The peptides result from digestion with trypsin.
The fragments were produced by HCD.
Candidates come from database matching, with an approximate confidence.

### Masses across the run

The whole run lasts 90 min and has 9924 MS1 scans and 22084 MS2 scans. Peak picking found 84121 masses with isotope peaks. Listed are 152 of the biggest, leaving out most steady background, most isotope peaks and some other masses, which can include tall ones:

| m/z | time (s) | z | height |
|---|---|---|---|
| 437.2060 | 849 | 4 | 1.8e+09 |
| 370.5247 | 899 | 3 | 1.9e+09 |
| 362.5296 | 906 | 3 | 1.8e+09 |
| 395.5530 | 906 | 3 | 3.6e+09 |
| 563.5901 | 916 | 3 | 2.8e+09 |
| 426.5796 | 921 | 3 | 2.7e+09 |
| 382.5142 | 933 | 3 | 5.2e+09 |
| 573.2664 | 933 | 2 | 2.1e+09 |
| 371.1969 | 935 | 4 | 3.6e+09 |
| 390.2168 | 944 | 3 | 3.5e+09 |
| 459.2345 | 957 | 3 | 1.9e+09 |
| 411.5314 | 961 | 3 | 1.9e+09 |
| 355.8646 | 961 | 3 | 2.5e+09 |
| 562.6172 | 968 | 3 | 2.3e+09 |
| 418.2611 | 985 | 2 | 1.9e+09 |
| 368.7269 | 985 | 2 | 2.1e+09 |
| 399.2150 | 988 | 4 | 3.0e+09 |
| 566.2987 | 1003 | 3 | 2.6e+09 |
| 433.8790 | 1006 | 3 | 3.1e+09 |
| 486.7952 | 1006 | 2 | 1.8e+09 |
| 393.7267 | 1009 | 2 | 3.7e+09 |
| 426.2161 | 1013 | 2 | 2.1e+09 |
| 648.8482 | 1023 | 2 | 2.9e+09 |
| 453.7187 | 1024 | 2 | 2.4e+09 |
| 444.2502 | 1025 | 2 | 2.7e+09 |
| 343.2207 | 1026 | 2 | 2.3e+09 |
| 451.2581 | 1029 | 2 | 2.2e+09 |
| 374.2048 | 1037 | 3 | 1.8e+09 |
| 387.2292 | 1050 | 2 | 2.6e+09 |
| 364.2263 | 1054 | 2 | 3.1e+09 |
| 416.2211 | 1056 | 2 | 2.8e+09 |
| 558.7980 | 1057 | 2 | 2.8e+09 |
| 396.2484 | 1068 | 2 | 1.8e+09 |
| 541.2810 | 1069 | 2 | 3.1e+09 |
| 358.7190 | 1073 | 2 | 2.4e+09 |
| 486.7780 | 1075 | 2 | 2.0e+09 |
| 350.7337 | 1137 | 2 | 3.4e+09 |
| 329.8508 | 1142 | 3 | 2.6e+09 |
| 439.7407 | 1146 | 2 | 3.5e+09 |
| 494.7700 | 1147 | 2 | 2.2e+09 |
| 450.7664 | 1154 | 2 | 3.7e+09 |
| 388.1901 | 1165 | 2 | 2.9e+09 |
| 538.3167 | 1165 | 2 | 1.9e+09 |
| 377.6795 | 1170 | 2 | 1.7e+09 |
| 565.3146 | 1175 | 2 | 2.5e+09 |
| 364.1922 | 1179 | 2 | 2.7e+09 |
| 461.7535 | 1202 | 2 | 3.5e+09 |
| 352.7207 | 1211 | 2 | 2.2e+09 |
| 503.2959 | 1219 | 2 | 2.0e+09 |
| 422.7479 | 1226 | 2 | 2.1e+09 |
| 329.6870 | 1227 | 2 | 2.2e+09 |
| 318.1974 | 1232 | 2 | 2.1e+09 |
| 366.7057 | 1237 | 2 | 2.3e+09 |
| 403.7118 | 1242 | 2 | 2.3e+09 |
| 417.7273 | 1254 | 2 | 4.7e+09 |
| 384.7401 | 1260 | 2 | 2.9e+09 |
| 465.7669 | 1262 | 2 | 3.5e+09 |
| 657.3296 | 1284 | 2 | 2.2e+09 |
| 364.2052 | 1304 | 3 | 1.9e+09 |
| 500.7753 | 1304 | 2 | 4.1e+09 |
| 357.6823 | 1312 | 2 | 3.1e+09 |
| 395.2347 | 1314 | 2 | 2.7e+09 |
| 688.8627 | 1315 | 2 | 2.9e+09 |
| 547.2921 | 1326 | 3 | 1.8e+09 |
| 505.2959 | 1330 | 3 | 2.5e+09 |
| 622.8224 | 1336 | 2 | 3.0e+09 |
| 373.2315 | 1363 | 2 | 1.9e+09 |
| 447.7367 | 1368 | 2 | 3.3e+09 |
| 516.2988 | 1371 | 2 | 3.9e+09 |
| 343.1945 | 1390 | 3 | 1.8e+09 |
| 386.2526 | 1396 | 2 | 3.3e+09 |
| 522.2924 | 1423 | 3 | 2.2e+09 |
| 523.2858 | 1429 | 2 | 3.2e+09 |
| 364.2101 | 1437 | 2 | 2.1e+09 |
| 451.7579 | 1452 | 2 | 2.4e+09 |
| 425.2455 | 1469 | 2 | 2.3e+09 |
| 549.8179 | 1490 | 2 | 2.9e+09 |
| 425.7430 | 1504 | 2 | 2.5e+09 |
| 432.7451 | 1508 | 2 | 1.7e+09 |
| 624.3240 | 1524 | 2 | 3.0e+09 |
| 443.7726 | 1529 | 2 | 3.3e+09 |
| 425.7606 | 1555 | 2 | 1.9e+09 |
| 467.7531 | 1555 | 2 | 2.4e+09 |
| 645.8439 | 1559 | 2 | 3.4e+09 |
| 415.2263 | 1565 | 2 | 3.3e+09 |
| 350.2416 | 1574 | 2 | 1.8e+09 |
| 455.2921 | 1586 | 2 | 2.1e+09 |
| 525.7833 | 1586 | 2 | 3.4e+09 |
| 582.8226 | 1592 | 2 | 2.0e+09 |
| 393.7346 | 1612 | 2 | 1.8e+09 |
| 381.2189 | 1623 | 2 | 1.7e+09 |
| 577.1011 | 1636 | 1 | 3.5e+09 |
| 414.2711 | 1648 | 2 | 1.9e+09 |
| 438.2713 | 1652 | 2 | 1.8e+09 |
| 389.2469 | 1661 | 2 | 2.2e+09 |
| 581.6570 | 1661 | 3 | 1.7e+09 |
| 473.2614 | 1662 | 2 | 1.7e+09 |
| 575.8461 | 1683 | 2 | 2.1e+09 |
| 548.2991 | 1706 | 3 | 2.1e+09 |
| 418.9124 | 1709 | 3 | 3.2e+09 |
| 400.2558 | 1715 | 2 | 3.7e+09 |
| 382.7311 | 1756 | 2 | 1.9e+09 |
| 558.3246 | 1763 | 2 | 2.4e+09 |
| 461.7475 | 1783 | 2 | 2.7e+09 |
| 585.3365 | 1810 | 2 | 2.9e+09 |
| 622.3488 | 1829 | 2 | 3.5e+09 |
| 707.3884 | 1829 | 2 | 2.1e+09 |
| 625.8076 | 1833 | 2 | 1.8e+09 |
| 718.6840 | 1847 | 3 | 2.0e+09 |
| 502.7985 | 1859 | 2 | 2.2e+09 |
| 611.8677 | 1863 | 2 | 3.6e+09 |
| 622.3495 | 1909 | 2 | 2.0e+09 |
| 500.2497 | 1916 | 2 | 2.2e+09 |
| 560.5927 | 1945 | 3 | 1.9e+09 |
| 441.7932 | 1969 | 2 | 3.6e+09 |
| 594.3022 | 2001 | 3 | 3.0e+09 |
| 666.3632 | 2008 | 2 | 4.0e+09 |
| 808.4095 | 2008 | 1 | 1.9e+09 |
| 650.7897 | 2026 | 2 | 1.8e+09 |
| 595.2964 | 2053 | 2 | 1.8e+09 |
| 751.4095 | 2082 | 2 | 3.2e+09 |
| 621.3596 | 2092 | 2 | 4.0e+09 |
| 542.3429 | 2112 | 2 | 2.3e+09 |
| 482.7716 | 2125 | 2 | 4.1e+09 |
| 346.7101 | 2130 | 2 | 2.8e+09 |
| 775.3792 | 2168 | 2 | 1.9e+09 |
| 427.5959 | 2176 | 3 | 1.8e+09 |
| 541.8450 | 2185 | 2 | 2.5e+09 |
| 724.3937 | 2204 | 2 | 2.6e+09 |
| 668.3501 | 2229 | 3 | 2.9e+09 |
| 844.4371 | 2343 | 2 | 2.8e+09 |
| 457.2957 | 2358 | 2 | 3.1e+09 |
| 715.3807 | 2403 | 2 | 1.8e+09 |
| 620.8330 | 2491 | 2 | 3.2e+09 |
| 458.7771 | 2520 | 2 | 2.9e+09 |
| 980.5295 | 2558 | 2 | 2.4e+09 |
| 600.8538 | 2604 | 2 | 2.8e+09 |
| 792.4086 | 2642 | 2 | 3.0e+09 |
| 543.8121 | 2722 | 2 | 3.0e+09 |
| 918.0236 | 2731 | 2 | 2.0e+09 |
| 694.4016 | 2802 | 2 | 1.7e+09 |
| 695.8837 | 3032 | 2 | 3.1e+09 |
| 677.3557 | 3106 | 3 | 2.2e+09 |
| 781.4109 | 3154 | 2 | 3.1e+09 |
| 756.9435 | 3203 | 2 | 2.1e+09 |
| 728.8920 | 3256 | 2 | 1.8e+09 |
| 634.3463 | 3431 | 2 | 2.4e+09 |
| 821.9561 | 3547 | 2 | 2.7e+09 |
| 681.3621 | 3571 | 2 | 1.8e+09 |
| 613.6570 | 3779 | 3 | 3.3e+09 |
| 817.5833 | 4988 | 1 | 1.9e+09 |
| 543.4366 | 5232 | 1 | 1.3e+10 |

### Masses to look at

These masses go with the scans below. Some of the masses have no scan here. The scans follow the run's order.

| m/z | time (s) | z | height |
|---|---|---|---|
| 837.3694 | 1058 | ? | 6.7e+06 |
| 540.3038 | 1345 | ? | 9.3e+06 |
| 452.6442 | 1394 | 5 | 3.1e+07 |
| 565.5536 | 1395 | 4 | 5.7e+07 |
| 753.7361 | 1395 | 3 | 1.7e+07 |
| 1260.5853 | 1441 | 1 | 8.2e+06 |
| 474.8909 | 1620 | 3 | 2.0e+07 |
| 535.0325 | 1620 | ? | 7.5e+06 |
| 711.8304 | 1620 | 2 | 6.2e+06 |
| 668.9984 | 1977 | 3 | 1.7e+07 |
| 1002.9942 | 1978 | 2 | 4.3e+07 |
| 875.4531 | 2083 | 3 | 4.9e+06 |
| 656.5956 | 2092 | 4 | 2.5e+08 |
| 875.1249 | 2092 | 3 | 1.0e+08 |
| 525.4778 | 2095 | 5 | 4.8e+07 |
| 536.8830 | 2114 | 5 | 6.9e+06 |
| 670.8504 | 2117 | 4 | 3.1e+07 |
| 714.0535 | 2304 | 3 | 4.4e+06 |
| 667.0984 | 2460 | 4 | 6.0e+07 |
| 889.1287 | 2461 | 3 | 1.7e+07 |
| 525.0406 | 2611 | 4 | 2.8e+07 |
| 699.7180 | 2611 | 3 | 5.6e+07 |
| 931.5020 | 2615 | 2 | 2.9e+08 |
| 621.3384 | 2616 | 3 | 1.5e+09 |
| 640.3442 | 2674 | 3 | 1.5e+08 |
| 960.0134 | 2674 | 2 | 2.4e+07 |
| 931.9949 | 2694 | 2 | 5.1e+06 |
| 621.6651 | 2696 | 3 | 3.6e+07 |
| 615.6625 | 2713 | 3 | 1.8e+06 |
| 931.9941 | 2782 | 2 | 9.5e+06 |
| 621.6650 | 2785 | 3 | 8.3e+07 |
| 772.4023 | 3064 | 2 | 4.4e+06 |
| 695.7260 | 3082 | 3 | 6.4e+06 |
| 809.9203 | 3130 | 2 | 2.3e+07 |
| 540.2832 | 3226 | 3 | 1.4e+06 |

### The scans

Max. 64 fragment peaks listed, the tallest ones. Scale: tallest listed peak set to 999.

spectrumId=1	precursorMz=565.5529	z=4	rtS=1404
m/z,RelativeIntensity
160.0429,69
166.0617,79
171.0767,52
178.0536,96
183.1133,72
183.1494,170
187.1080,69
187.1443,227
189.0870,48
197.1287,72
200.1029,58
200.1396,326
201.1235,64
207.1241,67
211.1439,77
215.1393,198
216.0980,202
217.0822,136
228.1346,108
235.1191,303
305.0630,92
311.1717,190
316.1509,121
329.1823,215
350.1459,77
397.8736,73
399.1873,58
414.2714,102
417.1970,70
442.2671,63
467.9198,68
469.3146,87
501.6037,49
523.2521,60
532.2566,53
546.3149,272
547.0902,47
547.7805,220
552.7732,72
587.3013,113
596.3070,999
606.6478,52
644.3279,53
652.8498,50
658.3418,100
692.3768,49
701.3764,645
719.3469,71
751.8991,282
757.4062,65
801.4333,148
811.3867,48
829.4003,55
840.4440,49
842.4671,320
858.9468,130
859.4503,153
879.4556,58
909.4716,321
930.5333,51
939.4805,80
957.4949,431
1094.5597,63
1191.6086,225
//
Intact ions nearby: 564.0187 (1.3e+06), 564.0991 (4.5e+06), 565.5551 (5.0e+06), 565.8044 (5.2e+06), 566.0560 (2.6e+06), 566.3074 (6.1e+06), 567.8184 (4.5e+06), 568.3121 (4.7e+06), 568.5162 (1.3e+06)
Putative peptide: ITNITDVTPIPHN[+0.9840]GC[+57.0215]RPPKK
Probability: 99%
Ions assigned: 469.3146 = y4; 842.4671 = y7; 957.4949 = y8; 1094.5597 = y9; 547.7805 = y9++; 1191.6086 = y10; 596.3070 = y10++; 397.8736 = y10+++; 652.8498 = y11++; 701.3764 = y12++; 467.9198 = y12+++; 751.8991 = y13++; 501.6037 = y13+++; 801.4333 = y14++; 858.9468 = y15++; 909.4716 = y16++; 606.6478 = y16+++; 215.1393 = b2; 329.1823 = b3; 442.2671 = b4; 658.3418 = b6; 757.4062 = b7; 197.1287 = b2-H2O; 311.1717 = b3-H2O; 840.4440 = b8-H2O; 187.1443 = a2; 414.2714 = a4; 183.1133 = internal VT-H2O; 183.1494 = internal PI-CO; 189.0870 = internal TD-CO; 200.1396 = internal NI-CO; 201.1235 = internal VT; 207.1241 = internal PH-CO; 211.1439 = internal PI; 216.0980 = internal TN; 217.0822 = internal TD; 228.1346 = internal NI; 235.1191 = internal PH; 316.1509 = internal TDV; 350.1459 = internal PHN[+0.9840]; 417.1970 = internal TDVT; 859.4503 = y15++ M+1

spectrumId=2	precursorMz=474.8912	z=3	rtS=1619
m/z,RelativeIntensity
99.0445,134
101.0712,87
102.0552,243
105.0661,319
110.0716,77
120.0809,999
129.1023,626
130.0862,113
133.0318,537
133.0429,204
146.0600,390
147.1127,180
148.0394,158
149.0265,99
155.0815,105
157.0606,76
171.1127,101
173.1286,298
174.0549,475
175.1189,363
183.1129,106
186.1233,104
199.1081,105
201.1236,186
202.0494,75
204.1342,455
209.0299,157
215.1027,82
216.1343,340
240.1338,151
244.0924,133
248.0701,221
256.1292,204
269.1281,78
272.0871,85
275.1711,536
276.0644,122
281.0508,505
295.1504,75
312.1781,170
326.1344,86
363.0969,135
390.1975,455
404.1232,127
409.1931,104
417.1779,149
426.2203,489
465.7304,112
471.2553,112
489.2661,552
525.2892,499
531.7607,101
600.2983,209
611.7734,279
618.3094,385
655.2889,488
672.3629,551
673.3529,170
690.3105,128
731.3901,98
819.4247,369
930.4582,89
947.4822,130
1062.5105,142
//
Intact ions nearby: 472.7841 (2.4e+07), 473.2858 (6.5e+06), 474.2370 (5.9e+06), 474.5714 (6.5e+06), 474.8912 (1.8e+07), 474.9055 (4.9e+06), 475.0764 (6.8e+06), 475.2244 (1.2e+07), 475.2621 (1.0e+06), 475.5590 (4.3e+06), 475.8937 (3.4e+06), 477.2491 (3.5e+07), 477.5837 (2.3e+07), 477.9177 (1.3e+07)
Putative peptide: LSC[+57.0215]DQFFVNHR
Probability: 99%
Ions assigned: 175.1189 = y1; 312.1781 = y2; 426.2203 = y3; 525.2892 = y4; 672.3629 = y5; 819.4247 = y6; 947.4822 = y7; 1062.5105 = y8; 531.7607 = y8++; 611.7734 = y9++; 655.2889 = y10++; 201.1236 = b2; 295.1504 = y2-NH3; 409.1931 = y3-NH3; 930.4582 = y7-NH3; 465.7304 = y7-NH3++; 183.1129 = b2-H2O; 173.1286 = a2; 363.0969 = internal SC[+57.0215]D; 404.1232 = internal C[+57.0215]DQ; 101.0712 = Imm-Q; 110.0716 = Imm-H; 120.0809 = Imm-F; 133.0429 = Imm-C(cam)

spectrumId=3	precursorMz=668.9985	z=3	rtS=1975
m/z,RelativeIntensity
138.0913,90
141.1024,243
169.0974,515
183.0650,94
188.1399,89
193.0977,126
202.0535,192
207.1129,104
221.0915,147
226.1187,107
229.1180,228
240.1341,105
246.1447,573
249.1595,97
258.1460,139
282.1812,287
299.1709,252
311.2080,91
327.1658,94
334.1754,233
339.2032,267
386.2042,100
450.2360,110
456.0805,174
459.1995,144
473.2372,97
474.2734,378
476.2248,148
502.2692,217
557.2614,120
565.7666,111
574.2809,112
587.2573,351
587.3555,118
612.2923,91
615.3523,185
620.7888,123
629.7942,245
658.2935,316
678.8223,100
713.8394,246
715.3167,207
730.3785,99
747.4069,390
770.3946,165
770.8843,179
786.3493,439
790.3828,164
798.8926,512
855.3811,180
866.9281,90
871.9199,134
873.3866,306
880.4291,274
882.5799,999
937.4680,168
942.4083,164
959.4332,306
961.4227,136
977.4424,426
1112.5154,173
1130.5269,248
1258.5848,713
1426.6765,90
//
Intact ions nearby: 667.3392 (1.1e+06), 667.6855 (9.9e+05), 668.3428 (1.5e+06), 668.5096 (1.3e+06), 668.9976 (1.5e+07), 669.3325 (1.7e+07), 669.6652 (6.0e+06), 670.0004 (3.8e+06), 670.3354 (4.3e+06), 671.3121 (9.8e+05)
Putative peptide: SFSHQAGASSK[+42.0106]QPALGYLN
Probability: 90%
Ions assigned: 246.1447 = y2; 747.4069 = y7; 459.1995 = b4; 587.2573 = b5; 658.2935 = b6; 715.3167 = b7; 786.3493 = b8; 873.3866 = b9; 1130.5269 = b11; 565.7666 = b11++; 1258.5848 = b12; 629.7942 = b12++; 1426.6765 = b14; 713.8394 = b14++; 798.8926 = b16++; 880.4291 = b17++; 229.1180 = y2-NH3; 730.3785 = y7-NH3; 855.3811 = b9-H2O; 942.4083 = b10-H2O; 1112.5154 = b11-H2O; 620.7888 = b12-H2O++; 790.3828 = b16-NH3++; 871.9199 = b17-NH3++; 207.1129 = a2; 141.1024 = internal PA-CO; 169.0974 = internal PA; 193.0977 = internal GY-CO; 221.0915 = internal GY; 226.1187 = internal QP; 240.1341 = internal SK[+42.0106]-H2O; 258.1460 = internal SK[+42.0106]; 282.1812 = internal PAL; 299.1709 = internal K[+42.0106]Q; 334.1754 = internal LGY; 339.2032 = internal PALG; 386.2042 = internal SK[+42.0106]Q; 473.2372 = internal SSK[+42.0106]Q; 502.2692 = internal PALGY; 615.3523 = internal PALGYL

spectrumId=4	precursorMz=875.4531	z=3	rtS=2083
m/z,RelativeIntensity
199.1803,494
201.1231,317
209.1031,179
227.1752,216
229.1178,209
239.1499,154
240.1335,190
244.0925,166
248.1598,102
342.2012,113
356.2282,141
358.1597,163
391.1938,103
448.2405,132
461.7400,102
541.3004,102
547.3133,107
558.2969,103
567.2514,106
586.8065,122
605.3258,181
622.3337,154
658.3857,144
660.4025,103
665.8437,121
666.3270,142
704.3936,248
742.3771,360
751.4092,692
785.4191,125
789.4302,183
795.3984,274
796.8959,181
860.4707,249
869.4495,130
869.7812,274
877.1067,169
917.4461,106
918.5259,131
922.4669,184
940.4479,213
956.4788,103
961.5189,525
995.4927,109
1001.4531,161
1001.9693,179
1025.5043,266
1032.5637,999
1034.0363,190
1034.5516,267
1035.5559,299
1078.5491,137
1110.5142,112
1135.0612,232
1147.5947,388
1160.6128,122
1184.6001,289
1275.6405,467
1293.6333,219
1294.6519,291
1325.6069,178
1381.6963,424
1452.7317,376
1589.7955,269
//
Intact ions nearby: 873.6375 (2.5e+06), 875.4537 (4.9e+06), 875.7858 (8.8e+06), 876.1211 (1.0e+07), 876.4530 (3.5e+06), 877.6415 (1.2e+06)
Putative peptide: KQVSDGVAHIHASFN[+0.9840]NTIVTITDR
Probability: 99%
Ions assigned: 391.1938 = y3; 605.3258 = y5; 704.3936 = y6; 918.5259 = y8; 1032.5637 = y9; 1147.5947 = y10; 1294.6519 = y11; 1381.6963 = y12; 1452.7317 = y13; 1589.7955 = y14; 795.3984 = y14++; 1034.0363 = y19++; 1135.0612 = y21++; 1184.6001 = y22++; 356.2282 = b3; 785.4191 = b8; 922.4669 = b9; 461.7400 = b9++; 1035.5559 = b10; 586.8065 = b11++; 622.3337 = b12++; 665.8437 = b13++; 796.8959 = b15++; 239.1499 = b2-H2O; 240.1335 = b2-NH3; 869.4495 = precursor-H2O+++; 869.7812 = precursor-NH3+++; 201.1231 = internal VT; 209.1031 = internal AH

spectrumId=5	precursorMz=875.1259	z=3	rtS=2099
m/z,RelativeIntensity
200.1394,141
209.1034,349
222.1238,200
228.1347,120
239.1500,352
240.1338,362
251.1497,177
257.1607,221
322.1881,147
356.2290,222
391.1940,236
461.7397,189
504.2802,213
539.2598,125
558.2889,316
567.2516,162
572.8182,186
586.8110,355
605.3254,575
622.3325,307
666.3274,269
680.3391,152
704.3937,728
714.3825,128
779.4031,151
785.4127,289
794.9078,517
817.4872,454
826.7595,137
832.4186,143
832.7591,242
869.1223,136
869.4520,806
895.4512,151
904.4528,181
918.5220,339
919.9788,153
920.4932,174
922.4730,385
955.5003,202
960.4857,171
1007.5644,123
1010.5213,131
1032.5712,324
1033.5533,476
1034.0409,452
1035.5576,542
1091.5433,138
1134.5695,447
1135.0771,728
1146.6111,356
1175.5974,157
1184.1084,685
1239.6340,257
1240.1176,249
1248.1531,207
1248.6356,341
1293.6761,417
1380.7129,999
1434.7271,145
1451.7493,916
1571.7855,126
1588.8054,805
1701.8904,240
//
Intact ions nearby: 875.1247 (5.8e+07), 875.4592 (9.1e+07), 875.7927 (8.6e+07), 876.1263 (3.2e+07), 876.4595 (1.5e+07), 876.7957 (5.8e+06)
Relative to scan 4, the neutral mass is about 0.98 Da lighter. Recurring here: that scan's b10, b11++, b12++, y3, y5, y6, y8 and y9. Moved by the same mass: that scan's y10 to 1146.6111, y11 to 1293.6761, y12 to 1380.7129, y13 to 1451.7493, y14 to 1588.8054.
Putative peptide: KQVSDGVAHIHASFNNTIVTITDR
Probability: 99%
Ions assigned: 391.1940 = y3; 504.2802 = y4; 605.3254 = y5; 704.3937 = y6; 817.4872 = y7; 918.5220 = y8; 1032.5712 = y9; 1146.6111 = y10; 1293.6761 = y11; 1380.7129 = y12; 1451.7493 = y13; 1588.8054 = y14; 794.9078 = y14++; 1701.8904 = y15; 919.9788 = y16++; 955.5003 = y17++; 1033.5533 = y19++; 1134.5695 = y21++; 1184.1084 = y22++; 257.1607 = b2; 356.2290 = b3; 558.2889 = b5; 714.3825 = b7; 785.4127 = b8; 922.4730 = b9; 461.7397 = b9++; 1035.5576 = b10; 586.8110 = b11++; 622.3325 = b12++; 960.4857 = b18++; 1434.7271 = y13-NH3; 1571.7855 = y14-NH3; 1175.5974 = y22-NH3++; 1239.6340 = y23-NH3++; 239.1500 = b2-H2O; 240.1338 = b2-NH3; 904.4528 = b9-H2O; 1007.5644 = a10; 869.1223 = precursor-H2O+++; 869.4520 = precursor-NH3+++; 200.1394 = internal QV-CO; 209.1034 = internal AH; 228.1347 = internal QV; 251.1497 = internal HI; 322.1881 = internal AHI; 1135.0771 = y21++ M+1

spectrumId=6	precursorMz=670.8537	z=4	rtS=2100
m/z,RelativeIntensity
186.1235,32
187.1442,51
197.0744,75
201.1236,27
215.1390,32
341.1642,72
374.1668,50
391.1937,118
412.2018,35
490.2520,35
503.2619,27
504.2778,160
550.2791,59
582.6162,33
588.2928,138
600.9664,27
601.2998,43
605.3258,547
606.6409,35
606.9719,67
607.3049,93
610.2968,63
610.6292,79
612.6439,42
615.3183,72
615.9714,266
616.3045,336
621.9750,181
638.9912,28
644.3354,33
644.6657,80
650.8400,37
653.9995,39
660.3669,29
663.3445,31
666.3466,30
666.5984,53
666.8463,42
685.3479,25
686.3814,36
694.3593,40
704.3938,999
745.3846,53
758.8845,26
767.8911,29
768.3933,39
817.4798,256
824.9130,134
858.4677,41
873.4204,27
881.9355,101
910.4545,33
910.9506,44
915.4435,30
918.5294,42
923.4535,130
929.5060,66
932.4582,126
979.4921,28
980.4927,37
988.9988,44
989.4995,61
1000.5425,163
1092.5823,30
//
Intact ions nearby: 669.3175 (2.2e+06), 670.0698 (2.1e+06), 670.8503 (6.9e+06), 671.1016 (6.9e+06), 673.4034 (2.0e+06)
Putative peptide: [+57.0215]-KQVSDGVAHIHASFNNTIVTITDR
Probability: 30%
Other contenders: K[+57.0215]QVSDGVAHIHASFNNTIVTITDR, probability 25%; KQVSDGVAH[+57.0215]IHASFNNTIVTITDR, probability 15%
Localization is not certain.
Ions assigned under the best match: 391.1937 = y3; 504.2778 = y4; 605.3258 = y5; 704.3938 = y6; 817.4798 = y7; 918.5294 = y8; 186.1235 = b1; 979.4921 = b9; 490.2520 = b9++; 1092.5823 = b10; 650.8400 = b12++; 694.3593 = b13++; 767.8911 = b14++; 824.9130 = b15++; 550.2791 = b15+++; 881.9355 = b16++; 588.2928 = b16+++; 932.4582 = b17++; 621.9750 = b17+++; 988.9988 = b18++; 374.1668 = y3-NH3; 686.3814 = y6-H2O; 685.3479 = b13-H2O++; 758.8845 = b14-H2O++; 873.4204 = b16-NH3++; 923.4535 = b17-H2O++; 980.4927 = b18-NH3++; 666.3466 = precursor-H2O++++; 666.5984 = precursor-NH3++++; 187.1442 = internal TI-CO; 201.1236 = internal VT; 215.1390 = internal TI; 666.8463 = precursor-NH3++++ M+1; 768.3933 = b14++ M+1; 989.4995 = b18++ M+1

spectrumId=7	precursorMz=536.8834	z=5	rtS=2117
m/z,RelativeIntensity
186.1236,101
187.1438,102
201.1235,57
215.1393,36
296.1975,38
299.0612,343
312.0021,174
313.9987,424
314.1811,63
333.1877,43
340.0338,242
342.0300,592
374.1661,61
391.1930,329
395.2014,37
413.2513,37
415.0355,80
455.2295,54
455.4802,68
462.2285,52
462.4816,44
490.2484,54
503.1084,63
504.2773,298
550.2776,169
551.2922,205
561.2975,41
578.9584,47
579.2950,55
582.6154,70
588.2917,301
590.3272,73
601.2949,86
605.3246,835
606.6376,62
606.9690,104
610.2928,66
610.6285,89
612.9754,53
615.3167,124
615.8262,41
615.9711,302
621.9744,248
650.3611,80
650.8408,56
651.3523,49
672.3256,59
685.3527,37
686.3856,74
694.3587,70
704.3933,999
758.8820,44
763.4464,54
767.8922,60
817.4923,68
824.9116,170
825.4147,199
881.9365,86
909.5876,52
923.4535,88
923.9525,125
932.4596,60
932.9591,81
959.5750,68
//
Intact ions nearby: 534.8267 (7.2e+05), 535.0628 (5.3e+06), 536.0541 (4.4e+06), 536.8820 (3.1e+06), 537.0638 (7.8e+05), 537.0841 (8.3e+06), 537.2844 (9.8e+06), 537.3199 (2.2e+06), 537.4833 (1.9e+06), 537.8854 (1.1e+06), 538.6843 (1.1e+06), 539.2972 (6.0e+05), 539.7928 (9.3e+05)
Against scan 5, this peptide measures about 57.02 Da heavier. The peaks in common include that scan's y3, y4, y5 and y6. Shifted by that mass, divided by the ion's charge: that scan's b2 to 314.1811, b3 to 413.2513, b9++ to 490.2484, b12++ to 650.8408.
Putative peptide: K[+57.0215]QVSDGVAHIHASFNNTIVTITDR
Probability: 50%
Other contenders: [+57.0215]-KQVSDGVAHIHASFNNTIVTITDR, probability 35%
Localization is not certain.
Ions assigned under the best match: 391.1930 = y3; 504.2773 = y4; 605.3246 = y5; 704.3933 = y6; 314.1811 = b2; 413.2513 = b3; 672.3256 = b6; 490.2484 = b9++; 650.8408 = b12++; 694.3587 = b13++; 767.8922 = b14++; 824.9116 = b15++; 550.2776 = b15+++; 881.9365 = b16++; 588.2917 = b16+++; 932.4596 = b17++; 621.9744 = b17+++; 374.1661 = y3-NH3; 686.3856 = y6-H2O; 825.4147 = b8-NH3; 685.3527 = b13-H2O++; 758.8820 = b14-H2O++; 923.4535 = b17-H2O++; 923.9525 = b17-NH3++; 187.1438 = internal TI-CO; 201.1235 = internal VT; 215.1393 = internal TI; 932.9591 = b17++ M+1

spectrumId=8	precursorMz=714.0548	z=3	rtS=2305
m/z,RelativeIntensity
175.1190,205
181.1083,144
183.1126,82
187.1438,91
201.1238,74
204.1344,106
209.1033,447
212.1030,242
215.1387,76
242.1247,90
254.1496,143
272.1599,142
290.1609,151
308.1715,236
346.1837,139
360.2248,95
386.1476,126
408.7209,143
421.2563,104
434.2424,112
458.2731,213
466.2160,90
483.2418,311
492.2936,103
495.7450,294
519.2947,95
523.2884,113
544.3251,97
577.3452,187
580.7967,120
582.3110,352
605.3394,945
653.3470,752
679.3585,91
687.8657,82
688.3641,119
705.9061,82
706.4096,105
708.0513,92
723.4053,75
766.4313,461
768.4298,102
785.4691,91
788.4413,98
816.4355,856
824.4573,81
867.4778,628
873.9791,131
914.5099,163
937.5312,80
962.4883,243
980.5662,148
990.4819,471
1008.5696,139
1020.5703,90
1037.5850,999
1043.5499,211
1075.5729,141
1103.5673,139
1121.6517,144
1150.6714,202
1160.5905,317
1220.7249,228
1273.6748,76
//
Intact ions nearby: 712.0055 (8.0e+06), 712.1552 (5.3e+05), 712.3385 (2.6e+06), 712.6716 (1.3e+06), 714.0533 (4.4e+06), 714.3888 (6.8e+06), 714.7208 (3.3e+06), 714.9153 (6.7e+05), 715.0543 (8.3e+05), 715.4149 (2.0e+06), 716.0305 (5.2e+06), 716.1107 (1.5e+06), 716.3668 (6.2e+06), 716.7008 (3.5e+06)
Putative peptide: unknown

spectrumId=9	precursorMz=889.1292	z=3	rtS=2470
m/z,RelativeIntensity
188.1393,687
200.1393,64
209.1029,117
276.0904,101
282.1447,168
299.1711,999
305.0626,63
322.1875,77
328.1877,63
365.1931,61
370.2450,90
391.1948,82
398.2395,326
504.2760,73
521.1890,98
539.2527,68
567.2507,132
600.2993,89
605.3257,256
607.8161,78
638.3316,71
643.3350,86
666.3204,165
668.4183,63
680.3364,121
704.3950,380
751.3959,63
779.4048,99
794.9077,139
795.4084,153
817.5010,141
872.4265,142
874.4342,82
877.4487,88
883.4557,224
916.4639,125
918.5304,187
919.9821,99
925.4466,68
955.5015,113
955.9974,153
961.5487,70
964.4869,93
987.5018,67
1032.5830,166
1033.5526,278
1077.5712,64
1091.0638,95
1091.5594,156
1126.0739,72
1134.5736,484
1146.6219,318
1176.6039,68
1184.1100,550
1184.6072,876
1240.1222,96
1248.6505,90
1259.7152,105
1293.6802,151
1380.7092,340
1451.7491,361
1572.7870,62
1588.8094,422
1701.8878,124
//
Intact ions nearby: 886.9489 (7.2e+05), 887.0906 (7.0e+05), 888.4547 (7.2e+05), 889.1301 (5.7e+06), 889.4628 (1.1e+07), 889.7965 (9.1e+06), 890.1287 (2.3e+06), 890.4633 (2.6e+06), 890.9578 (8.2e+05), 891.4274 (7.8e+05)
Relative to scan 5, the neutral mass is about 42.01 Da heavier. Shared peaks include scan 5's y14, y14++, y15, y16++, y17++, y19++, y21++ and y22++. Moved by the same mass: scan 5's b2 to 299.1711, b3 to 398.2395, b5 to 600.2993, b9 to 964.4869, b10 to 1077.5712.
Putative peptide: K[+42.0106]QVSDGVAHIHASFNNTIVTITDR
Probability: 90%
Ions assigned: 391.1948 = y3; 504.2760 = y4; 605.3257 = y5; 704.3950 = y6; 918.5304 = y8; 1032.5830 = y9; 1146.6219 = y10; 1293.6802 = y11; 1380.7092 = y12; 1451.7491 = y13; 1588.8094 = y14; 794.9077 = y14++; 1701.8878 = y15; 919.9821 = y16++; 955.5015 = y17++; 1033.5526 = y19++; 1091.0638 = y20++; 1134.5736 = y21++; 1184.1100 = y22++; 299.1711 = b2; 398.2395 = b3; 600.2993 = b5; 964.4869 = b9; 1077.5712 = b10; 607.8161 = b11++; 643.3350 = b12++; 874.4342 = b16++; 638.3316 = y11-H2O++; 1126.0739 = y21-NH3++; 282.1447 = b2-NH3; 370.2450 = a3; 883.4557 = precursor-NH3+++; 209.1029 = internal AH; 322.1875 = internal AHI; 365.1931 = internal GVAH; 795.4084 = y14++ M+1; 955.9974 = y17++ M+1; 1091.5594 = y20++ M+1; 1184.6072 = y22++ M+1

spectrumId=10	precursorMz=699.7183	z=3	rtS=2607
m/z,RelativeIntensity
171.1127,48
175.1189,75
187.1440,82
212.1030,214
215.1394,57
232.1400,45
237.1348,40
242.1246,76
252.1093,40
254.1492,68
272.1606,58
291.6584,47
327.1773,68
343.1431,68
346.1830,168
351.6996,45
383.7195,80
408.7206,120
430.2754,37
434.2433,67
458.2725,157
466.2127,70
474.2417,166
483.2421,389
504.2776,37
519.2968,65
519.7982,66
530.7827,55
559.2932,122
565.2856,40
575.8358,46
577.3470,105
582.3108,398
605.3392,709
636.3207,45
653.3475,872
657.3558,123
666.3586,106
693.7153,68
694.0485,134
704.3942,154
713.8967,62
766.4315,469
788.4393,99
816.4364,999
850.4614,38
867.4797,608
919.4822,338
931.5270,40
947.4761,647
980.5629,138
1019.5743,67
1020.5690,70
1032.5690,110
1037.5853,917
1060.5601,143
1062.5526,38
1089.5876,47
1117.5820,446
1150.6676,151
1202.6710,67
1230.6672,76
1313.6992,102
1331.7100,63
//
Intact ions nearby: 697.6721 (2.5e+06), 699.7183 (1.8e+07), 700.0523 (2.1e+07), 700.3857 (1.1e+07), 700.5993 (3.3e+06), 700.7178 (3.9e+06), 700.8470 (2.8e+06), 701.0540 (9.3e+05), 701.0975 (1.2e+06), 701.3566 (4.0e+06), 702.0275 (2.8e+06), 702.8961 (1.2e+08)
Putative peptide: RSTIFPNMIGLTIAVHNGR
Probability: 99%
Ions assigned: 175.1189 = y1; 232.1400 = y2; 346.1830 = y3; 483.2421 = y4; 242.1246 = y4++; 582.3108 = y5; 291.6584 = y5++; 653.3475 = y6; 327.1773 = y6++; 766.4315 = y7; 383.7195 = y7++; 867.4797 = y8; 434.2433 = y8++; 980.5629 = y9; 1037.5853 = y10; 519.2968 = y10++; 1150.6676 = y11; 575.8358 = y11++; 458.2725 = b4; 605.3392 = b5; 351.6996 = b6++; 816.4364 = b7; 408.7206 = b7++; 947.4761 = b8; 474.2417 = b8++; 1060.5601 = b9; 530.7827 = b9++; 1117.5820 = b10; 559.2932 = b10++; 1230.6672 = b11; 1331.7100 = b12; 666.3586 = b12++; 466.2127 = y4-NH3; 565.2856 = y5-NH3; 636.3207 = y6-NH3; 1019.5743 = y10-H2O; 1313.6992 = b12-H2O; 657.3558 = b12-H2O++; 713.8967 = b13-H2O++; 430.2754 = a4; 577.3470 = a5; 788.4393 = a7; 919.4822 = a8; 1032.5690 = a9; 1089.5876 = a10; 1202.6710 = a11; 693.7153 = precursor-H2O+++; 694.0485 = precursor-NH3+++; 171.1127 = internal IG; 187.1440 = internal TI-CO; 212.1030 = internal PN; 215.1394 = internal TI; 237.1348 = internal VH; 252.1093 = internal HN; 254.1492 = internal GLT-H2O; 272.1606 = internal GLT; 343.1431 = internal PNM; 519.7982 = y10++ M+1; 1020.5690 = y10-H2O M+1

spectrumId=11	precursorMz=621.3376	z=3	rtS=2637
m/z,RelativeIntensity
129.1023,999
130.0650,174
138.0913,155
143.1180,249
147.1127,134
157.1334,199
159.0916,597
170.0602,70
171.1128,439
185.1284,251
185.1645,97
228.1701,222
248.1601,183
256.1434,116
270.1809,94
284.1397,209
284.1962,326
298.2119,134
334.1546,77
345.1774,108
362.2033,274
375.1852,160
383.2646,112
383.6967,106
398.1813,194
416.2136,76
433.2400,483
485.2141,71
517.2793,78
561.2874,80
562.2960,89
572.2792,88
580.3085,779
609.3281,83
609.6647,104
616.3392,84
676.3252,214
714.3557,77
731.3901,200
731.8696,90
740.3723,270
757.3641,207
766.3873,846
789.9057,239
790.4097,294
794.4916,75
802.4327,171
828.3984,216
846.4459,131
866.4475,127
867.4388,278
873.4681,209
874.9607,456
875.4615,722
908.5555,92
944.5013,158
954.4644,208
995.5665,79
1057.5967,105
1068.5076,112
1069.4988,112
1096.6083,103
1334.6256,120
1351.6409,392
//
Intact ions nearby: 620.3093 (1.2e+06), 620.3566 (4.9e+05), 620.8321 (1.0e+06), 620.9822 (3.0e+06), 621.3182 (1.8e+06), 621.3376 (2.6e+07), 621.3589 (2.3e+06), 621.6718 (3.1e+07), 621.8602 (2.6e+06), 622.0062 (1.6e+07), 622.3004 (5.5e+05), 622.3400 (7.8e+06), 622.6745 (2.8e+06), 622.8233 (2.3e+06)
Putative peptide: LGIVKPWNSTWFANTK
Probability: 99%
Ions assigned: 147.1127 = y1; 248.1601 = y2; 362.2033 = y3; 433.2400 = y4; 580.3085 = y5; 766.3873 = y6; 383.6967 = y6++; 867.4388 = y7; 954.4644 = y8; 1068.5076 = y9; 1351.6409 = y11; 676.3252 = y11++; 740.3723 = y12++; 789.9057 = y13++; 846.4459 = y14++; 874.9607 = y15++; 171.1128 = b2; 284.1962 = b3; 383.2646 = b4; 794.4916 = b7; 995.5665 = b9; 1096.6083 = b10; 129.1023 = y1-H2O; 345.1774 = y3-NH3; 416.2136 = y4-NH3; 562.2960 = y5-H2O; 375.1852 = y6-NH3++; 1334.6256 = y11-NH3; 866.4475 = y15-NH3++; 143.1180 = a2; 228.1701 = internal VK; 256.1434 = internal PW-CO; 270.1809 = internal GIV; 284.1397 = internal PW; 334.1546 = internal WF; 398.1813 = internal PWN; 485.2141 = internal PWNS; 159.0916 = Imm-W; 790.4097 = y13++ M+1; 875.4615 = y15++ M+1

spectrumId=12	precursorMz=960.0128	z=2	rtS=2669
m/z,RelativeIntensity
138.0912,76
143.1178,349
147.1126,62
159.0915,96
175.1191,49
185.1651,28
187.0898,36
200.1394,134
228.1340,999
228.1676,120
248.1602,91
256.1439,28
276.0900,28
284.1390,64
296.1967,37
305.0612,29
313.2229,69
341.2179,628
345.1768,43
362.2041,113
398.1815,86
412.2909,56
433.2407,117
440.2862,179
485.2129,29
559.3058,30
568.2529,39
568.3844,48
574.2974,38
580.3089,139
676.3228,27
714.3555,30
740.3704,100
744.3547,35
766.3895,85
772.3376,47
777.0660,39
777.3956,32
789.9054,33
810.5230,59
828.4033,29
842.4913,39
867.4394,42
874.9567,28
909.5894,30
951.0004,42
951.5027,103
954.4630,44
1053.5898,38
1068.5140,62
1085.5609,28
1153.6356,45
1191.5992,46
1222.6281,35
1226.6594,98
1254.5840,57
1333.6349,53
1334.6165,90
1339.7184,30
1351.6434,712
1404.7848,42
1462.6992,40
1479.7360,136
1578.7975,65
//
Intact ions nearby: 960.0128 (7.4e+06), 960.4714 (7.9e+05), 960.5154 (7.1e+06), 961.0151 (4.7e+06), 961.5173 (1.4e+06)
Compared with scan 11, the neutral mass is about 57.02 Da heavier. Shared peaks include scan 11's y7, y8, y9, y11, y11++, y12++, y13++ and y15++. Moved by the same mass: scan 11's b2 to 228.1340, b3 to 341.2179, b4 to 440.2862, b10 to 1153.6356.
Putative peptide: [+57.0215]-LGIVKPWNSTWFANTK
Probability: 90%
Ions assigned: 147.1126 = y1; 248.1602 = y2; 362.2041 = y3; 433.2407 = y4; 580.3089 = y5; 766.3895 = y6; 867.4394 = y7; 954.4630 = y8; 1068.5140 = y9; 1254.5840 = y10; 1351.6434 = y11; 676.3228 = y11++; 1479.7360 = y12; 740.3704 = y12++; 1578.7975 = y13; 789.9054 = y13++; 874.9567 = y15++; 228.1340 = b2; 341.2179 = b3; 440.2862 = b4; 568.3844 = b5; 1153.6356 = b10; 1339.7184 = b11; 345.1768 = y3-NH3; 1333.6349 = y11-H2O; 1334.6165 = y11-NH3; 1462.6992 = y12-NH3; 143.1178 = a1; 200.1394 = a2; 313.2229 = a3; 412.2909 = a4; 951.0004 = precursor-H2O++; 951.5027 = precursor-NH3++; 256.1439 = internal PW-CO; 284.1390 = internal PW; 398.1815 = internal PWN; 485.2129 = internal PWNS; 772.3376 = internal PWNSTW; 159.0915 = Imm-W

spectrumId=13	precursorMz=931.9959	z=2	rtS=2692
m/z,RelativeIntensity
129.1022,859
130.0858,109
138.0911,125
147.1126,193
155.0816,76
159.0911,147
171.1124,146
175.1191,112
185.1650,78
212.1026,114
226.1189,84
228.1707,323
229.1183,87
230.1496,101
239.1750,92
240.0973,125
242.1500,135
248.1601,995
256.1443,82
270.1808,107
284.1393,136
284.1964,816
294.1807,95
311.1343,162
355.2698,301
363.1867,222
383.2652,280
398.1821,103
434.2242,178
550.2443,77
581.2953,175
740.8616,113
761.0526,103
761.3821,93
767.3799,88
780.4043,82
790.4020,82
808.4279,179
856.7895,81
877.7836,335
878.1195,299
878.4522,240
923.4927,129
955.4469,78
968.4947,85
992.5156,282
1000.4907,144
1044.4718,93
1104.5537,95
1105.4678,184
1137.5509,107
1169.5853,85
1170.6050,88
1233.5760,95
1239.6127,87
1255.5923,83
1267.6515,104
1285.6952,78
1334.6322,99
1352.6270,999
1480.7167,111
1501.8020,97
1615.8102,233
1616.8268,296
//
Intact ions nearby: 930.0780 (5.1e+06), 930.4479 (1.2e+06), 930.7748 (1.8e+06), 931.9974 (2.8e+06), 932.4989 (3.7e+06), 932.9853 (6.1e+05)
Compared with scan 11, this peptide measures about 0.99 Da heavier. Shared peaks include scan 11's b2, b3, b4, y1 and y2. Shifted by that mass: scan 11's y3 to 363.1867, y4 to 434.2242, y5 to 581.2953, y6 to 767.3799, y8 to 955.4469.
Putative peptide: LGIVKPWNSTWFAN[+0.9840]TK
Probability: 99%
Ions assigned: 147.1126 = y1; 248.1601 = y2; 363.1867 = y3; 434.2242 = y4; 581.2953 = y5; 767.3799 = y6; 955.4469 = y8; 1352.6270 = y11; 1480.7167 = y12; 740.8616 = y12++; 790.4020 = y13++; 171.1124 = b2; 284.1964 = b3; 383.2652 = b4; 1615.8102 = b14; 808.4279 = b14++; 129.1022 = y1-H2O; 130.0858 = y1-NH3; 230.1496 = y2-H2O; 1334.6322 = y11-H2O; 355.2698 = a4; 923.4927 = precursor-NH3++; 228.1707 = internal VK; 256.1443 = internal PW-CO; 270.1808 = internal GIV; 284.1393 = internal PW; 398.1821 = internal PWN; 159.0911 = Imm-W; 1616.8268 = b14 M+1

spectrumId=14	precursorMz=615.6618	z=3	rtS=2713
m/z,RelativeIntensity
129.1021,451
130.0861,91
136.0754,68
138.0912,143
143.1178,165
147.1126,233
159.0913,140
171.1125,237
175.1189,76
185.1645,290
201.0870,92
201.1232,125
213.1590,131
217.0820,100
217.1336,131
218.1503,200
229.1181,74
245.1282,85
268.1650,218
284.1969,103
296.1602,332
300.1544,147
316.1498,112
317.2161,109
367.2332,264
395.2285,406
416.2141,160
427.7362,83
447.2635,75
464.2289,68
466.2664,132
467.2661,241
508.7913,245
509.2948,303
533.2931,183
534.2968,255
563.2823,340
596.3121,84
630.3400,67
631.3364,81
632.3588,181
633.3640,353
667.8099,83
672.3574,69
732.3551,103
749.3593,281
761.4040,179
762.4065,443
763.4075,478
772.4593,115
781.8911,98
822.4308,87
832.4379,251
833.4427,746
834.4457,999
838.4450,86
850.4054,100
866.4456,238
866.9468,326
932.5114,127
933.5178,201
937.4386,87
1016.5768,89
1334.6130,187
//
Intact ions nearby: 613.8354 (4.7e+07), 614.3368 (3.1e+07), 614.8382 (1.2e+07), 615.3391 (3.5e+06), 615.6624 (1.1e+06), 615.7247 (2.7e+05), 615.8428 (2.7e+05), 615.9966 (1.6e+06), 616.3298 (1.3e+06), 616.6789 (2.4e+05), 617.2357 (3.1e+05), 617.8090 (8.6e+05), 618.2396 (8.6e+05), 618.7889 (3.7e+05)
Against scan 11, this peptide measures about 17.03 Da lighter. Shared peaks include scan 11's b2, b3 and y1. Moved by the same mass: scan 11's y4 to 416.2141, y5 to 563.2823, y6 to 749.3593, y7 to 850.4054, y8 to 937.4386.
Putative peptide: LGIVKPWNSTWFAN[-17.0265]TK
Probability: 70%
Ions assigned: 147.1126 = y1; 416.2141 = y4; 563.2823 = y5; 749.3593 = y6; 850.4054 = y7; 937.4386 = y8; 1334.6130 = y11; 667.8099 = y11++; 866.4456 = y15++; 171.1125 = b2; 284.1969 = b3; 129.1021 = y1-H2O; 130.0861 = y1-NH3; 143.1178 = a2; 159.0913 = Imm-W; 866.9468 = y15++ M+1

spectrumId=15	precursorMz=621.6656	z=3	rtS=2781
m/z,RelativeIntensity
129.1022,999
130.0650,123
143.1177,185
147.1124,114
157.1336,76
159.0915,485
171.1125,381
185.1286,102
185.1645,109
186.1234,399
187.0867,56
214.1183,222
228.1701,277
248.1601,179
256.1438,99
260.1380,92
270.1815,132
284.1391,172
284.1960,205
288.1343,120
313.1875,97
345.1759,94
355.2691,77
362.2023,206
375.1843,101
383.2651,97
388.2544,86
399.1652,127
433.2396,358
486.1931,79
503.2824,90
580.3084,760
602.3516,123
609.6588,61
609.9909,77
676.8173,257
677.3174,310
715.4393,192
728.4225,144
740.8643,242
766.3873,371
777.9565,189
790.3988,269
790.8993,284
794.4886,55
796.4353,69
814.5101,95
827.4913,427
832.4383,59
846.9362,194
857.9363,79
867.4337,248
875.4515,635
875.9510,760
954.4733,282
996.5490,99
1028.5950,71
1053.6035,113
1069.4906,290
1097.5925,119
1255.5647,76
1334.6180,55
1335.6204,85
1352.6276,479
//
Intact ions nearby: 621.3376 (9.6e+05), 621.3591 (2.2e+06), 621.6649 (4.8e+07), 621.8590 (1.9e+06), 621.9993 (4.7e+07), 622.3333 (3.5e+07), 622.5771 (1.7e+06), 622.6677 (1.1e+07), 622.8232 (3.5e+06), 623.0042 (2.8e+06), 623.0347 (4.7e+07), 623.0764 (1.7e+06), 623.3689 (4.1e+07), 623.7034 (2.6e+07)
Same neutral mass as scan 13, in a different charge state. A modification may sit on another residue here, which would move the fragments between the two sites. The peaks in common include that scan's b2, b3, b4, y1, y2, y11, y12++ and y13++.
Putative peptide: LGIVKPWN[+0.9840]STWFANTK
Probability: 99%
Ions assigned: 147.1124 = y1; 248.1601 = y2; 362.2023 = y3; 433.2396 = y4; 580.3084 = y5; 766.3873 = y6; 867.4337 = y7; 954.4733 = y8; 1069.4906 = y9; 1255.5647 = y10; 1352.6276 = y11; 676.8173 = y11++; 740.8643 = y12++; 790.3988 = y13++; 846.9362 = y14++; 875.4515 = y15++; 171.1125 = b2; 284.1960 = b3; 383.2651 = b4; 794.4886 = b7; 996.5490 = b9; 1097.5925 = b10; 129.1022 = y1-H2O; 345.1759 = y3-NH3; 375.1843 = y6-NH3++; 1334.6180 = y11-H2O; 143.1177 = a2; 355.2691 = a4; 228.1701 = internal VK; 256.1438 = internal PW-CO; 260.1380 = internal TW-CO; 270.1815 = internal GIV; 284.1391 = internal PW; 288.1343 = internal TW; 399.1652 = internal PWN[+0.9840]; 159.0915 = Imm-W; 677.3174 = y11++ M+1; 790.8993 = y13++ M+1; 875.9510 = y15++ M+1; 1335.6204 = y11-H2O M+1

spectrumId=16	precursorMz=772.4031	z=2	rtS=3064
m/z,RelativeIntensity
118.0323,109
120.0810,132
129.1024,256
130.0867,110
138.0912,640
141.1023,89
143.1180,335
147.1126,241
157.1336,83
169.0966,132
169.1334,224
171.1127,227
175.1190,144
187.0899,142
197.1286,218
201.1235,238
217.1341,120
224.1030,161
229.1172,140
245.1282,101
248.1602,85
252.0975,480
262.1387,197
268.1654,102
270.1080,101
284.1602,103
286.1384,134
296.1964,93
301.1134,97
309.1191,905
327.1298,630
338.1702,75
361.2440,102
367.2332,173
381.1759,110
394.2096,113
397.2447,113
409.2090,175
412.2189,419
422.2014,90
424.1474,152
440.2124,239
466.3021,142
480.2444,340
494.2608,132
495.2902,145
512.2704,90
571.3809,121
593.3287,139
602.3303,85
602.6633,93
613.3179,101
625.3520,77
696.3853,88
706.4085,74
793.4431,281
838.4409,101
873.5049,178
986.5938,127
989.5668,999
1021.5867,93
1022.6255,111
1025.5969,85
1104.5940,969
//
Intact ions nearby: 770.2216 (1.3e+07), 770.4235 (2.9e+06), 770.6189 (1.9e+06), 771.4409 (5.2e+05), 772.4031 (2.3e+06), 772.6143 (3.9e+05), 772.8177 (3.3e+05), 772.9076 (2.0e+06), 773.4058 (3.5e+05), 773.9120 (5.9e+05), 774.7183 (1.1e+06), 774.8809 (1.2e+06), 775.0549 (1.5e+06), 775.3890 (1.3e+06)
Putative peptide: D[-18.0106]ATGIDPVSLIAFDK
Probability: 60%
Other contenders: DAT[-18.0106]GIDPVSLIAFDK, probability 25%
Localization is not certain.
Ions assigned under the best match: 147.1126 = y1; 262.1387 = y2; 409.2090 = y3; 480.2444 = y4; 593.3287 = y5; 706.4085 = y6; 793.4431 = y7; 989.5668 = y9; 495.2902 = y9++; 1104.5940 = y10; 270.1080 = b3; 327.1298 = b4; 440.2124 = b5; 129.1024 = y1-H2O; 130.0867 = y1-NH3; 252.0975 = b3-H2O; 309.1191 = b4-H2O; 422.2014 = b5-H2O; 412.2189 = a5; 143.1180 = internal GI-CO; 169.1334 = internal PV-CO; 171.1127 = internal GI; 197.1286 = internal PV; 201.1235 = internal SL; 229.1172 = internal ID; 284.1602 = internal PVS; 286.1384 = internal GID; 397.2447 = internal PVSL; 120.0810 = Imm-F

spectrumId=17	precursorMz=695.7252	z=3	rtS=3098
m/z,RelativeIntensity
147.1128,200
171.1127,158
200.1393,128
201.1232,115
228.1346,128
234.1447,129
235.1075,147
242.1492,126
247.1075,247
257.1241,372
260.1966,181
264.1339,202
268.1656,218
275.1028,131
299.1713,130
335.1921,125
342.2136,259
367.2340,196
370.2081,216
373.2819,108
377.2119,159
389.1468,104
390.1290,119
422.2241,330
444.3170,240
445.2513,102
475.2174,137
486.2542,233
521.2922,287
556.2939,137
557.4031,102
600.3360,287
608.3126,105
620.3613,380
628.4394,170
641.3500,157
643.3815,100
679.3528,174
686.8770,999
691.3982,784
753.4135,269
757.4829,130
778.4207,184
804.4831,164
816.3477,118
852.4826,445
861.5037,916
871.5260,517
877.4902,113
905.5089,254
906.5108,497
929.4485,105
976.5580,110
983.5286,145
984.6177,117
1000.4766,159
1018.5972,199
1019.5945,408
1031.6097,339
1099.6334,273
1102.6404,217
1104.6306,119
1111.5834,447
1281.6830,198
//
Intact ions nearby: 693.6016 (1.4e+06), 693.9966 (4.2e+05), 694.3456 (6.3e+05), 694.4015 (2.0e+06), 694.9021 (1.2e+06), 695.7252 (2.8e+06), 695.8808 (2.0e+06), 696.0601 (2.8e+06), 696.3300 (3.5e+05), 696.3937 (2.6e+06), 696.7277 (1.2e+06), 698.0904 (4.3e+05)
Putative peptide: KDELPK[+42.0106]VMAGLGIAVVSTSK
Probability: 90%
Ions assigned: 147.1128 = y1; 234.1447 = y2; 335.1921 = y3; 422.2241 = y4; 521.2922 = y5; 620.3613 = y6; 691.3982 = y7; 804.4831 = y8; 861.5037 = y9; 1031.6097 = y11; 1102.6404 = y12; 486.2542 = b4; 753.4135 = b6; 377.2119 = b6++; 852.4826 = b7; 983.5286 = b8; 1111.5834 = b10; 556.2939 = b10++; 1281.6830 = b12; 641.3500 = b12++; 171.1127 = internal GL; 228.1346 = internal GLG; 242.1492 = internal AGL; 268.1656 = internal PK[+42.0106]; 299.1713 = internal AGLG; 367.2340 = internal PK[+42.0106]V

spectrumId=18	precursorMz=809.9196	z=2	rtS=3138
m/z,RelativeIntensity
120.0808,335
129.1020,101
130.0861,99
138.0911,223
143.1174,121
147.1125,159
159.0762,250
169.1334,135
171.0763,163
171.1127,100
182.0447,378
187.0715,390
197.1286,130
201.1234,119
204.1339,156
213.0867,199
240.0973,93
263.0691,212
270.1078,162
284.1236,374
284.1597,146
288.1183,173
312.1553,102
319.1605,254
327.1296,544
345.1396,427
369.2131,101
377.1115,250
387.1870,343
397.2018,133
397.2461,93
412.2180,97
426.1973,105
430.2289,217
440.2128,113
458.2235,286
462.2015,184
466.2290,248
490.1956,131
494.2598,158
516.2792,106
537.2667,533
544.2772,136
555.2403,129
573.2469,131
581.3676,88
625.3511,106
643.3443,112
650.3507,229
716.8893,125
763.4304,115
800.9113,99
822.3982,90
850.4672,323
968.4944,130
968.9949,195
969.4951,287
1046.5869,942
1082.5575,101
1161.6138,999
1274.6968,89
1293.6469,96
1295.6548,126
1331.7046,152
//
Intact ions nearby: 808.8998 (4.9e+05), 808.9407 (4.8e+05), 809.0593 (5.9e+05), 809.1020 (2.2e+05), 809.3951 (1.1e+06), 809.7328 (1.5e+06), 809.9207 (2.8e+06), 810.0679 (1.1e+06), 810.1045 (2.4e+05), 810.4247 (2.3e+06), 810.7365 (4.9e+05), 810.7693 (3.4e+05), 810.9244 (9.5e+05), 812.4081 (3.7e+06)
Putative peptide: DATGIDPVSLIAFD[+57.0215]K
Probability: 75%
Ions assigned: 147.1125 = y1; 319.1605 = y2; 466.2290 = y3; 537.2667 = y4; 650.3507 = y5; 763.4304 = y6; 850.4672 = y7; 1046.5869 = y9; 1161.6138 = y10; 1274.6968 = y11; 1331.7046 = y12; 716.8893 = y13++; 187.0715 = b2; 288.1183 = b3; 345.1396 = b4; 458.2235 = b5; 573.2469 = b6; 969.4951 = b10; 129.1020 = y1-H2O; 130.0861 = y1-NH3; 270.1078 = b3-H2O; 327.1296 = b4-H2O; 440.2128 = b5-H2O; 555.2403 = b6-H2O; 159.0762 = a2; 430.2289 = a5; 800.9113 = precursor-H2O++; 143.1174 = internal GI-CO; 169.1334 = internal PV-CO; 171.1127 = internal GI; 197.1286 = internal PV; 201.1234 = internal SL; 213.0867 = internal DP; 284.1597 = internal PVS; 312.1553 = internal DPV; 387.1870 = internal TGID; 397.2461 = internal PVSL; 581.3676 = internal PVSLIA; 120.0808 = Imm-F

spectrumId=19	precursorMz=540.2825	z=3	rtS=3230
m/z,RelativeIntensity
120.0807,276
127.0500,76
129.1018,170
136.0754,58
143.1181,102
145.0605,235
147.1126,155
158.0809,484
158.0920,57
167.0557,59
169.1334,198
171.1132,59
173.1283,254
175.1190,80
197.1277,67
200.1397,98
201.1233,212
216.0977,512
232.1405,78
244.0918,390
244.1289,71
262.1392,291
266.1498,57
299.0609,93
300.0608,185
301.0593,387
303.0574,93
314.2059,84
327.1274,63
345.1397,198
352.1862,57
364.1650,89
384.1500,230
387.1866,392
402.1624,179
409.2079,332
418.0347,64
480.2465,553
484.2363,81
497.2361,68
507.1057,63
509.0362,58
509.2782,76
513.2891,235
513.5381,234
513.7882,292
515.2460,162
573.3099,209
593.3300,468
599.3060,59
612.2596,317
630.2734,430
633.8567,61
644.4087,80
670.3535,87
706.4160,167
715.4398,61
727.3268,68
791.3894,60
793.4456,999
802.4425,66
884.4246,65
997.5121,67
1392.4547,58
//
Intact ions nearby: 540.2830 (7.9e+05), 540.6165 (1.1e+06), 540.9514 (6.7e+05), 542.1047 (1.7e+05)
Putative peptide: [+57.0215]-DATGIDPVSLIAFDK
Probability: 60%
Other contenders: D[+57.0215]ATGIDPVSLIAFDK, probability 10%
Localization is not certain.
Ions assigned under the best match: 147.1126 = y1; 262.1392 = y2; 409.2079 = y3; 480.2465 = y4; 593.3300 = y5; 706.4160 = y6; 793.4456 = y7; 244.0918 = b2; 345.1397 = b3; 402.1624 = b4; 515.2460 = b5; 630.2734 = b6; 727.3268 = b7; 129.1018 = y1-H2O; 244.1289 = y2-H2O; 327.1274 = b3-H2O; 384.1500 = b4-H2O; 497.2361 = b5-H2O; 612.2596 = b6-H2O; 145.0605 = a1; 216.0977 = a2; 143.1181 = internal GI-CO; 169.1334 = internal PV-CO; 171.1132 = internal GI; 173.1283 = internal SL-CO; 197.1277 = internal PV; 201.1233 = internal SL; 314.2059 = internal SLI; 387.1866 = internal TGID; 120.0807 = Imm-F

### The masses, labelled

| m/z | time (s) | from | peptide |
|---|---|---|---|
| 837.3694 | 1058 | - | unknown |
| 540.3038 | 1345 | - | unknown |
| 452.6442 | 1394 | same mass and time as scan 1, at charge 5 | ITNITDVTPIPHN[+0.9840]GC[+57.0215]RPPKK |
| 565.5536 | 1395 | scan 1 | ITNITDVTPIPHN[+0.9840]GC[+57.0215]RPPKK |
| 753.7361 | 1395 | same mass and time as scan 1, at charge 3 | ITNITDVTPIPHN[+0.9840]GC[+57.0215]RPPKK |
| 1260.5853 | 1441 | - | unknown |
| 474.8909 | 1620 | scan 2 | LSC[+57.0215]DQFFVNHR |
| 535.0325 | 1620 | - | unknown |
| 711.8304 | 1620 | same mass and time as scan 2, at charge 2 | LSC[+57.0215]DQFFVNHR |
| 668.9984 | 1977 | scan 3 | SFSHQAGASSK[+42.0106]QPALGYLN |
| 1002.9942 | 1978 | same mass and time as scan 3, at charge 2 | SFSHQAGASSK[+42.0106]QPALGYLN |
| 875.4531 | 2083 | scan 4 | KQVSDGVAHIHASFN[+0.9840]NTIVTITDR |
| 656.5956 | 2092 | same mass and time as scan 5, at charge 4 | KQVSDGVAHIHASFNNTIVTITDR |
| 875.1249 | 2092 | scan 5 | KQVSDGVAHIHASFNNTIVTITDR |
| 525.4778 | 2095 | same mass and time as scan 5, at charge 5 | KQVSDGVAHIHASFNNTIVTITDR |
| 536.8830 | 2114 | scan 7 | K[+57.0215]QVSDGVAHIHASFNNTIVTITDR (site uncertain) |
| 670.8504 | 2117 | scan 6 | [+57.0215]-KQVSDGVAHIHASFNNTIVTITDR (only a guess) |
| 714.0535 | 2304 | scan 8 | unknown |
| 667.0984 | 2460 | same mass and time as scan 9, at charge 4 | K[+42.0106]QVSDGVAHIHASFNNTIVTITDR |
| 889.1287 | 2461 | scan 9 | K[+42.0106]QVSDGVAHIHASFNNTIVTITDR |
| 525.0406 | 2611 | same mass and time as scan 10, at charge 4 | RSTIFPNMIGLTIAVHNGR |
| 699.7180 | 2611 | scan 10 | RSTIFPNMIGLTIAVHNGR |
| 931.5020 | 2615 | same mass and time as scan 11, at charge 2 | LGIVKPWNSTWFANTK |
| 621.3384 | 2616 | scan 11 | LGIVKPWNSTWFANTK |
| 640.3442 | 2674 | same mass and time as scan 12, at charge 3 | [+57.0215]-LGIVKPWNSTWFANTK |
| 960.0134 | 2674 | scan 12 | [+57.0215]-LGIVKPWNSTWFANTK |
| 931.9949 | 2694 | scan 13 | LGIVKPWNSTWFAN[+0.9840]TK |
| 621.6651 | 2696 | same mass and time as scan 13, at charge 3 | LGIVKPWNSTWFAN[+0.9840]TK |
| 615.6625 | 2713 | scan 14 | LGIVKPWNSTWFAN[-17.0265]TK (uncertain) |
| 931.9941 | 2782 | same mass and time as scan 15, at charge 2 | LGIVKPWN[+0.9840]STWFANTK |
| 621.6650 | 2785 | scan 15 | LGIVKPWN[+0.9840]STWFANTK |
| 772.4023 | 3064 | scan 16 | D[-18.0106]ATGIDPVSLIAFDK (site uncertain) |
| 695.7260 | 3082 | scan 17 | KDELPK[+42.0106]VMAGLGIAVVSTSK |
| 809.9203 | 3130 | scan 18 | DATGIDPVSLIAFD[+57.0215]K (uncertain) |
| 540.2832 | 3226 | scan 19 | [+57.0215]-DATGIDPVSLIAFDK (uncertain) |